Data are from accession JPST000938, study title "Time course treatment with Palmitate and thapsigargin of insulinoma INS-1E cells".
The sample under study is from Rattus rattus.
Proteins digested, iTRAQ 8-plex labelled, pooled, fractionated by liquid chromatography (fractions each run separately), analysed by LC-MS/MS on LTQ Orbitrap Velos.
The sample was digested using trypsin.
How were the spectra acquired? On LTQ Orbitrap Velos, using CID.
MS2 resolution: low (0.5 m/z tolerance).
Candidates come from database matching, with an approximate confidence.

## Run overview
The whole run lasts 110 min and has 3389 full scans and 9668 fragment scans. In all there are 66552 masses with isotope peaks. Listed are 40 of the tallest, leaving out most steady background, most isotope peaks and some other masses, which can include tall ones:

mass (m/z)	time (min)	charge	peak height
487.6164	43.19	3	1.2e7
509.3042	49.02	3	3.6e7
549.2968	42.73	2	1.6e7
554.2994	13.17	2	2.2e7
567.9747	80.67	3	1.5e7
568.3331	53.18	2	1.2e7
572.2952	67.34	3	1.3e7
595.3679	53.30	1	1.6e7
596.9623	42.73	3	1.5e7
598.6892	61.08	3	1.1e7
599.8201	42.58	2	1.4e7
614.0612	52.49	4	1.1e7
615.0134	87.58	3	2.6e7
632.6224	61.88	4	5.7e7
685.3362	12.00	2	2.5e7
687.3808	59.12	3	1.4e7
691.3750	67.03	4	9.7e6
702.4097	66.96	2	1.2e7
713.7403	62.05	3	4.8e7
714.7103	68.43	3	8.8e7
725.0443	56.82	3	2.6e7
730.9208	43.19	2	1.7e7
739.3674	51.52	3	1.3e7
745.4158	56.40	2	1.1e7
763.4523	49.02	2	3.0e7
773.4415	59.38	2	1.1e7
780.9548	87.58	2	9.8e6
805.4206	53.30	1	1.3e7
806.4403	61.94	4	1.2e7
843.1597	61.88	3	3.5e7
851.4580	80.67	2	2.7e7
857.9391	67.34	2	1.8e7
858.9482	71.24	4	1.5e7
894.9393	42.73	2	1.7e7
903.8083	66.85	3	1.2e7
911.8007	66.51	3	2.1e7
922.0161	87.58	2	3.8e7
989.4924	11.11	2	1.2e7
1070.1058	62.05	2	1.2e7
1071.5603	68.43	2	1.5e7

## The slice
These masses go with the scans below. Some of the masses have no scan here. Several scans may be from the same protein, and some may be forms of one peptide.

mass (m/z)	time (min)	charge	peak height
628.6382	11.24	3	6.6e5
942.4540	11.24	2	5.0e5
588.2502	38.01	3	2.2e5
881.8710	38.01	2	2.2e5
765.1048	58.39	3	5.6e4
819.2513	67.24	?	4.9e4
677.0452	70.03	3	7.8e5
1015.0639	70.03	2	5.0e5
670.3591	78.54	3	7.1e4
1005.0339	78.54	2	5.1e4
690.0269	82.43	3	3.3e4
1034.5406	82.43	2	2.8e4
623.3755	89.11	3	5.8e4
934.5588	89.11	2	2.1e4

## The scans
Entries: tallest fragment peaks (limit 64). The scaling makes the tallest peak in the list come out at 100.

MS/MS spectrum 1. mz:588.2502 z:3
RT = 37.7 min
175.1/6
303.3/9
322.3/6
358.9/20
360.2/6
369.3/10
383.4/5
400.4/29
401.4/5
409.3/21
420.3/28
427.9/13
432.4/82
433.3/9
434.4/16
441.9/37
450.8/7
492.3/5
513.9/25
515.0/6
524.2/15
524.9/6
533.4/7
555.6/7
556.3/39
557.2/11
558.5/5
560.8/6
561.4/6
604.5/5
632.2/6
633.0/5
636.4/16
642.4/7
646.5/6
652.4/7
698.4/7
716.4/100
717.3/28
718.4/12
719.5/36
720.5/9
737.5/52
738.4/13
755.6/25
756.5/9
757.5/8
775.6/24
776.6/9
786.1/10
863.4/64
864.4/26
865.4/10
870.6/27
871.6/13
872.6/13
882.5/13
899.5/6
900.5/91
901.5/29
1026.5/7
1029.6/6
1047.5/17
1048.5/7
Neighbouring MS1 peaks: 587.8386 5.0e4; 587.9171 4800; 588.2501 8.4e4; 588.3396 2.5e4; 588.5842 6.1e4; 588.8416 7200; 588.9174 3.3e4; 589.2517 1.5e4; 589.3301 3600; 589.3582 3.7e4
Rank 1: (+304.21)-ESDTYFC(+57.02)M(+15.99)SM(+15.99)R
How sure: 99%
From: Peptidylglycine alpha-amidating monooxygenase (Pam, P14925, Rattus norvegicus)
Annotated peaks:
175.1 y1
322.3 y2
358.9 y5 2+
369.3 b4 2+
409.3 y3
432.4 y6 2+
434.4 b1
441.9 b5-H2O 2+
450.8 b5 2+
513.9 y7 2+
524.2 b6 2+
556.3 y4
557.2 y4 M+1
604.5 b7 2+
636.4 b3
698.4 y5-H2O
716.4 y5
717.3 y5 M+1
719.5 b4-H2O
720.5 b4-H2O M+1
737.5 b4
738.4 b4 M+1
786.1 b10-H2O 2+
863.4 y6
864.4 y6 M+1
882.5 b5-H2O
900.5 b5
901.5 b5 M+1
1026.5 y7
1029.6 b6-H2O
1047.5 b6
1048.5 b6 M+1

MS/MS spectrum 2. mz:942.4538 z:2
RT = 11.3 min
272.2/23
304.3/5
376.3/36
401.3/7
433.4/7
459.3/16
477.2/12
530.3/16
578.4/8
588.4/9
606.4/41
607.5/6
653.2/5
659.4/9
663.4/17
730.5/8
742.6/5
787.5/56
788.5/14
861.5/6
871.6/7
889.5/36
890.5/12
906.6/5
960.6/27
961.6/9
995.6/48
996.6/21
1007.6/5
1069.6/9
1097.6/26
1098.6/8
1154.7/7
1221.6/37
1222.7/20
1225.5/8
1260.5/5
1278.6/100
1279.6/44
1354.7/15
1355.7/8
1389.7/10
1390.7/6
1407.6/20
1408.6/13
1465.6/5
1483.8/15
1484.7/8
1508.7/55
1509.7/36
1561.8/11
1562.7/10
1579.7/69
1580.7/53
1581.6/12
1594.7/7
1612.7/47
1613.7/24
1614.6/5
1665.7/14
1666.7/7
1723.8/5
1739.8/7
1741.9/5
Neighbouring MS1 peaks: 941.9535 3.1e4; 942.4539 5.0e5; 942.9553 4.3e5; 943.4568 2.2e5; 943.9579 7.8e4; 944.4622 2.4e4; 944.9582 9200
Rank 1: (+304.21)-ATEGPEAHGAEEEPR
How sure: 99%
From: STE20-like serine/threonine-protein kinase (Slk, O08815, Rattus norvegicus)
Annotated peaks:
272.2 y2
376.3 b1
401.3 y3
459.3 b2-H2O
477.2 b2
530.3 y4
578.4 a3
588.4 b3-H2O
606.4 b3
607.5 b3 M+1
659.4 y5
663.4 b4
730.5 y6
787.5 y7
788.5 y7 M+1
861.5 a6
871.6 b6-H2O
889.5 b6
890.5 b6 M+1
960.6 b7
961.6 b7 M+1
995.6 y9
996.6 y9 M+1
1069.6 a8
1097.6 b8
1098.6 b8 M+1
1154.7 b9
1221.6 y11
1222.7 y11 M+1
1260.5 y12-H2O
1278.6 y12
1279.6 y12 M+1
1354.7 b11
1355.7 b11 M+1
1389.7 y13-H2O
1407.6 y13
1408.6 y13 M+1
1465.6 b12-H2O
1483.8 b12
1484.7 b12 M+1
1508.7 y14
1509.7 y14 M+1
1594.7 b13-H2O
1612.7 b13
1613.7 b13 M+1

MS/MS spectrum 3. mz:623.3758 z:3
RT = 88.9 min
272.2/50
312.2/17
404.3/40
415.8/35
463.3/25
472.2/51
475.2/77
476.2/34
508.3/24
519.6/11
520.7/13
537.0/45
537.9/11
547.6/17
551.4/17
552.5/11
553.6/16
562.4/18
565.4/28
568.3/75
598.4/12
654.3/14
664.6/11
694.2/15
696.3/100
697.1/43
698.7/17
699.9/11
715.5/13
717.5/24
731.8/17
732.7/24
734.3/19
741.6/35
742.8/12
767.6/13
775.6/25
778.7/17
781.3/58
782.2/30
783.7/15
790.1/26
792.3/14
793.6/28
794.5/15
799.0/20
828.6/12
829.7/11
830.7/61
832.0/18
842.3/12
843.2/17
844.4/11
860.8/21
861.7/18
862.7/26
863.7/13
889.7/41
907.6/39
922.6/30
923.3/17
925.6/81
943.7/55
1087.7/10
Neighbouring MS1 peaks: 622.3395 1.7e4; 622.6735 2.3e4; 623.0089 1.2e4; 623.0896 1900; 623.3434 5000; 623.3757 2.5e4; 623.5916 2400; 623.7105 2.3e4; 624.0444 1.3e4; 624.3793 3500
Rank 1: (+304.21)-VLEAILPLVQTDPR
How sure: 99%
From: CRK SH3-binding GNRP (Rapgef1, F1M8L9, Rattus norvegicus)
Annotated peaks:
272.2 y2
404.3 b1
463.3 y8 2+
715.5 y6
717.5 b4
741.6 b11 2+
790.1 b12-H2O 2+
799.0 b12 2+
828.6 y7
830.7 b5
925.6 y8
943.7 b6

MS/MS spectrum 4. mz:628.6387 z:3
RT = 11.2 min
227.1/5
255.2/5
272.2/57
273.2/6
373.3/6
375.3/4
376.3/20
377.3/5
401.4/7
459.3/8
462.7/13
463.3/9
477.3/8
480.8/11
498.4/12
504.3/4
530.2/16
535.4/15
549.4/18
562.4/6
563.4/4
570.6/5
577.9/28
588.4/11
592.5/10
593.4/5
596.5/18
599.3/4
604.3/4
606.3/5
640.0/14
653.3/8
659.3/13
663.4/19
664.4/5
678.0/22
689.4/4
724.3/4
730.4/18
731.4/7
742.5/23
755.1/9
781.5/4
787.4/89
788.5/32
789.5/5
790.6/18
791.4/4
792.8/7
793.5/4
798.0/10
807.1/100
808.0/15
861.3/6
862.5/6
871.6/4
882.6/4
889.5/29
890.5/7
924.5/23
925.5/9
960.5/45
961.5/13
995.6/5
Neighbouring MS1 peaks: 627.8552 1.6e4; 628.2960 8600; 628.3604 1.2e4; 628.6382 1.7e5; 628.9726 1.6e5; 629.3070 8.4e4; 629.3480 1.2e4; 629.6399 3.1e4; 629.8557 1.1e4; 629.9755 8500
Same neutral mass as scan 2, at another charge and at about the same time. Recurring here: scan 2's b7, y2, y3, y4, y5, y6, y7 and y9.
Rank 1: (+304.21)-ATEGPEAHGAEEEPR
How sure: 99%
From: STE20-like serine/threonine-protein kinase (Slk, O08815, Rattus norvegicus)
Annotated peaks:
255.2 y2-NH3
272.2 y2
376.3 b1
377.3 b1 M+1
401.4 y3
459.3 b2-H2O
462.7 y8 2+
477.3 b2
480.8 b7 2+
498.4 y9 2+
530.2 y4
549.4 b8 2+
577.9 b9 2+
588.4 b3-H2O
606.3 b3
640.0 y12 2+
659.3 y5
663.4 b4
664.4 b4 M+1
678.0 b11 2+
730.4 y6
731.4 y6 M+1
742.5 b12 2+
755.1 y14 2+
787.4 y7
788.5 y7 M+1
798.0 b13-H2O 2+
807.1 b13 2+
889.5 b6
890.5 b6 M+1
924.5 y8
925.5 y8 M+1
960.5 b7
961.5 b7 M+1
995.6 y9

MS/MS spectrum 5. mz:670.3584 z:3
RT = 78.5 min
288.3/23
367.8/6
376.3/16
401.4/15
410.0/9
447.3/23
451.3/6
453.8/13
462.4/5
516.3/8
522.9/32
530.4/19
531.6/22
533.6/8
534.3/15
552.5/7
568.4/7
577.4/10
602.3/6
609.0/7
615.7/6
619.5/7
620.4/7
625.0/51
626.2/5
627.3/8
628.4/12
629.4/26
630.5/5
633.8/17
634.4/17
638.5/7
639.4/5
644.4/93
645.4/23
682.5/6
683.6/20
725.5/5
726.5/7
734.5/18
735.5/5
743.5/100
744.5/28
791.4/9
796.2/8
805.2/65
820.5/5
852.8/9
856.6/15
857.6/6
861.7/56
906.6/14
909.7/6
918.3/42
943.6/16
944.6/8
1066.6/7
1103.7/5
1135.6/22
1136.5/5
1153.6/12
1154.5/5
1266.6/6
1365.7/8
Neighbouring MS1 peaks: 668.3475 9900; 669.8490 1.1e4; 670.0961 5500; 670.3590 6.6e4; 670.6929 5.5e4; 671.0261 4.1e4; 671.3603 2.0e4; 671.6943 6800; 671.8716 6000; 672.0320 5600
Rank 1: (+304.21)-AASLSGDC(+57.02)SLVNELLR
How sure: 99%
From: Mitochondrial inner membrane protease ATP23 (Atp23, M0R4I7, Rattus norvegicus)
Annotated peaks:
288.3 y2
376.3 b1
401.4 y3
447.3 b2
453.8 b7 2+
516.3 b3-H2O
530.4 y4
552.5 y9 2+
568.4 b9-H2O 2+
577.4 b9 2+
625.0 b10-H2O 2+
627.3 y5-NH3
629.4 b4-H2O or y11-H2O 2+
633.8 b10 2+
638.5 y11 2+
644.4 y5
645.4 y5 M+1
683.6 b11 2+
725.5 y6-H2O
726.5 y6-NH3
734.5 b5
735.5 b5 M+1
743.5 y6
744.5 y6 M+1
791.4 b6
796.2 b13-H2O 2+
805.2 b13 2+
852.8 b14-H2O 2+
856.6 y7
857.6 y7 M+1
861.7 b14 2+
906.6 b7
918.3 b15 2+
943.6 y8
944.6 y8 M+1
1066.6 b8
1103.7 y9
1135.6 b9-H2O
1136.5 b9-H2O M+1
1153.6 b9
1154.5 b9 M+1
1266.6 b10
1365.7 b11

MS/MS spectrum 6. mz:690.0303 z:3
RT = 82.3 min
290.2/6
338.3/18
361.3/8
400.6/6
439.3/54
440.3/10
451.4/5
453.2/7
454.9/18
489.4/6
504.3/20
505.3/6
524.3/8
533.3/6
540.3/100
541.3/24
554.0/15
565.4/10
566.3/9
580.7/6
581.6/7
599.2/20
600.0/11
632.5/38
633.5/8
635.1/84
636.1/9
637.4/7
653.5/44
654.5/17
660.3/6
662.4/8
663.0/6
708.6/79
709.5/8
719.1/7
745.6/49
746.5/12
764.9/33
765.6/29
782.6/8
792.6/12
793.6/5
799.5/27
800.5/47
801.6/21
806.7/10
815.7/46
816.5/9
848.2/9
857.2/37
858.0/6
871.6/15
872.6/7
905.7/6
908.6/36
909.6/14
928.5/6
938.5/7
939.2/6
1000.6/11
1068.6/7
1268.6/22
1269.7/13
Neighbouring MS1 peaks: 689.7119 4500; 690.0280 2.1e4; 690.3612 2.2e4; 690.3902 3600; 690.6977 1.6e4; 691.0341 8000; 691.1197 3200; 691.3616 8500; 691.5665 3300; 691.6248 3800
Rank 1: (+304.21)-DLVLYC(+57.02)EAFLTTYR
How sure: 99%
From: CRK SH3-binding GNRP (Rapgef1, F1M8L9, Rattus norvegicus)
Annotated peaks:
338.3 y2
439.3 y3
440.3 y3 M+1
454.9 b5 2+
533.3 b2
540.3 y4
541.3 y4 M+1
599.2 b7 2+
632.5 b3
633.5 b3 M+1
635.1 b8 2+
653.5 y5
654.5 y5 M+1
662.4 y10 2+
708.6 b9 2+
719.1 y11 2+
745.6 b4
746.5 b4 M+1
764.9 b10 2+
782.6 y6-H2O
800.5 y6
801.6 y6 M+1
806.7 b11-H2O 2+
815.7 b11 2+
857.2 b12-H2O 2+
871.6 y7
872.6 y7 M+1
908.6 b5
909.6 b5 M+1
938.5 b13-H2O 2+
1000.6 y8
1068.6 b6
1268.6 b8
1269.7 b8 M+1

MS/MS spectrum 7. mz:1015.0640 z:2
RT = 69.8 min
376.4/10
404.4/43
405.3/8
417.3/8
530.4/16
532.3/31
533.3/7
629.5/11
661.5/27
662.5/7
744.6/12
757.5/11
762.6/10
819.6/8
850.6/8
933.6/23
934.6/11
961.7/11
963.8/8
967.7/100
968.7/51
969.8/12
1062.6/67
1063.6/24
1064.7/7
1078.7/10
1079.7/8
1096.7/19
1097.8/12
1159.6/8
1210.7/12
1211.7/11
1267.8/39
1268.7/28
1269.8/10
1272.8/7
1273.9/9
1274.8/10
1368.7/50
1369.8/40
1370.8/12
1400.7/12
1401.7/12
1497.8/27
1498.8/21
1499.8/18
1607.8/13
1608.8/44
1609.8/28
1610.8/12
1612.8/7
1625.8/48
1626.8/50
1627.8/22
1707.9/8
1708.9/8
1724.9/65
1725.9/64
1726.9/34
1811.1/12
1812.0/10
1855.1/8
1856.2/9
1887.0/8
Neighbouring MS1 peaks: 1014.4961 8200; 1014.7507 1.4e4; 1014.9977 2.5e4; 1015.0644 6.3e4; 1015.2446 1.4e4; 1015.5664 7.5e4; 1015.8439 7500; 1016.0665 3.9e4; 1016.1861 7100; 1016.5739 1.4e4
Rank 1: (+304.21)-VQETGNEPLQVLIER
How sure: 99%
From: A-kinase anchoring protein 9 (Akap9, A0A0G2K548, Rattus norvegicus)
Annotated peaks:
376.4 a1
404.4 b1
405.3 b1 M+1
417.3 y3
530.4 y4
532.3 b2
533.3 b2 M+1
629.5 y5
661.5 b3
662.5 b3 M+1
744.6 b4-H2O
757.5 y6
762.6 b4
819.6 b5
933.6 b6
934.6 b6 M+1
967.7 y8
968.7 y8 M+1
1062.6 b7
1063.6 b7 M+1
1078.7 y9-H2O
1096.7 y9
1097.8 y9 M+1
1159.6 b8
1210.7 y10
1211.7 y10 M+1
1267.8 y11
1268.7 y11 M+1
1272.8 b9
1368.7 y12
1369.8 y12 M+1
1400.7 b10
1401.7 b10 M+1
1497.8 y13
1498.8 y13 M+1
1612.8 b12
1625.8 y14
1626.8 y14 M+1
1707.9 b13-H2O
1855.1 b14
1856.2 b14 M+1

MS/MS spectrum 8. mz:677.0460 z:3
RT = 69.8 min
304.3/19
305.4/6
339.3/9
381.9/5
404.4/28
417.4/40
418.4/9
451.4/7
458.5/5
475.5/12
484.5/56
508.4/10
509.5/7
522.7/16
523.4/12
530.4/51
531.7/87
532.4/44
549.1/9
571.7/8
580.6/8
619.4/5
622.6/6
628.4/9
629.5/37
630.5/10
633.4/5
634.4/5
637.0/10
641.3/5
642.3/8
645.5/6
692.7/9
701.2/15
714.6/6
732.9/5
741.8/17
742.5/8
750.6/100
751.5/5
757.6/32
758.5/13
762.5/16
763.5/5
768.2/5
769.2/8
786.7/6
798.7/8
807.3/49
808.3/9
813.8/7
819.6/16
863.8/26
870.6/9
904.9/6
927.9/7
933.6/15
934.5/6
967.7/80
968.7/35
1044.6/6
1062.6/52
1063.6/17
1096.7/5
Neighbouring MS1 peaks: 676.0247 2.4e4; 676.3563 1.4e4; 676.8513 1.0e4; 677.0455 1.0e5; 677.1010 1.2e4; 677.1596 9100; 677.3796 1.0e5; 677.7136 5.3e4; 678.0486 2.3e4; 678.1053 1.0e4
Same neutral mass as scan 7, at another charge and at about the same time. The peaks in common include that scan's b6, b7, y3, y4, y5, y6, y8 and y9.
Rank 1: (+304.21)-VQETGNEPLQVLIER
How sure: 99%
From: A-kinase anchoring protein 9 (Akap9, A0A0G2K548, Rattus norvegicus)
Annotated peaks:
304.3 y2
404.4 b1
417.4 y3
418.4 y3 M+1
475.5 y8-H2O 2+
484.5 y8 2+
530.4 y4
531.7 b7 2+
549.1 y9 2+
571.7 b8-H2O 2+
580.6 b8 2+
629.5 y5
630.5 y5 M+1
633.4 a3
637.0 b9 2+
701.2 b10 2+
750.6 b11 2+
757.6 y6
758.5 y6 M+1
762.5 b4
763.5 b4 M+1
807.3 b12 2+
819.6 b5
863.8 b13 2+
870.6 y7
933.6 b6
934.5 b6 M+1
967.7 y8
968.7 y8 M+1
1044.6 b7-H2O
1062.6 b7
1063.6 b7 M+1
1096.7 y9

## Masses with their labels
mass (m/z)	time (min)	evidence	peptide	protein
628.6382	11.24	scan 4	(+304.21)-ATEGPEAHGAEEEPR	Slk
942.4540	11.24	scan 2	(+304.21)-ATEGPEAHGAEEEPR	Slk
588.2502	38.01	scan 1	(+304.21)-ESDTYFC(+57.02)M(+15.99)SM(+15.99)R	Pam
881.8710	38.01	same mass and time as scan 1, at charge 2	(+304.21)-ESDTYFC(+57.02)M(+15.99)SM(+15.99)R	Pam
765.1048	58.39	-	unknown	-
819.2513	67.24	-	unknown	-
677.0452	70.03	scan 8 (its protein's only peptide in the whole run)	(+304.21)-VQETGNEPLQVLIER	Akap9 (rests on one peptide)
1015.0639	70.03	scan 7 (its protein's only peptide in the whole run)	(+304.21)-VQETGNEPLQVLIER	Akap9 (rests on one peptide)
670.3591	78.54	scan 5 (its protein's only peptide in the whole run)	(+304.21)-AASLSGDC(+57.02)SLVNELLR	Atp23 (rests on one peptide)
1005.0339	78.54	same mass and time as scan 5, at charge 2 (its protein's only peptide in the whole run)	(+304.21)-AASLSGDC(+57.02)SLVNELLR	Atp23 (rests on one peptide)
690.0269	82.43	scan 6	(+304.21)-DLVLYC(+57.02)EAFLTTYR	Rapgef1
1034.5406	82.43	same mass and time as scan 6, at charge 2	(+304.21)-DLVLYC(+57.02)EAFLTTYR	Rapgef1
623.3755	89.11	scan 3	(+304.21)-VLEAILPLVQTDPR	Rapgef1
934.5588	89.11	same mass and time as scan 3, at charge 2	(+304.21)-VLEAILPLVQTDPR	Rapgef1

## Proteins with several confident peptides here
- Scans 3 and 6: 2 peptides of CRK SH3-binding GNRP (Rapgef1, F1M8L9, Rattus norvegicus). These scans cover residues 148-161 and 887-900 of its 1256 residues.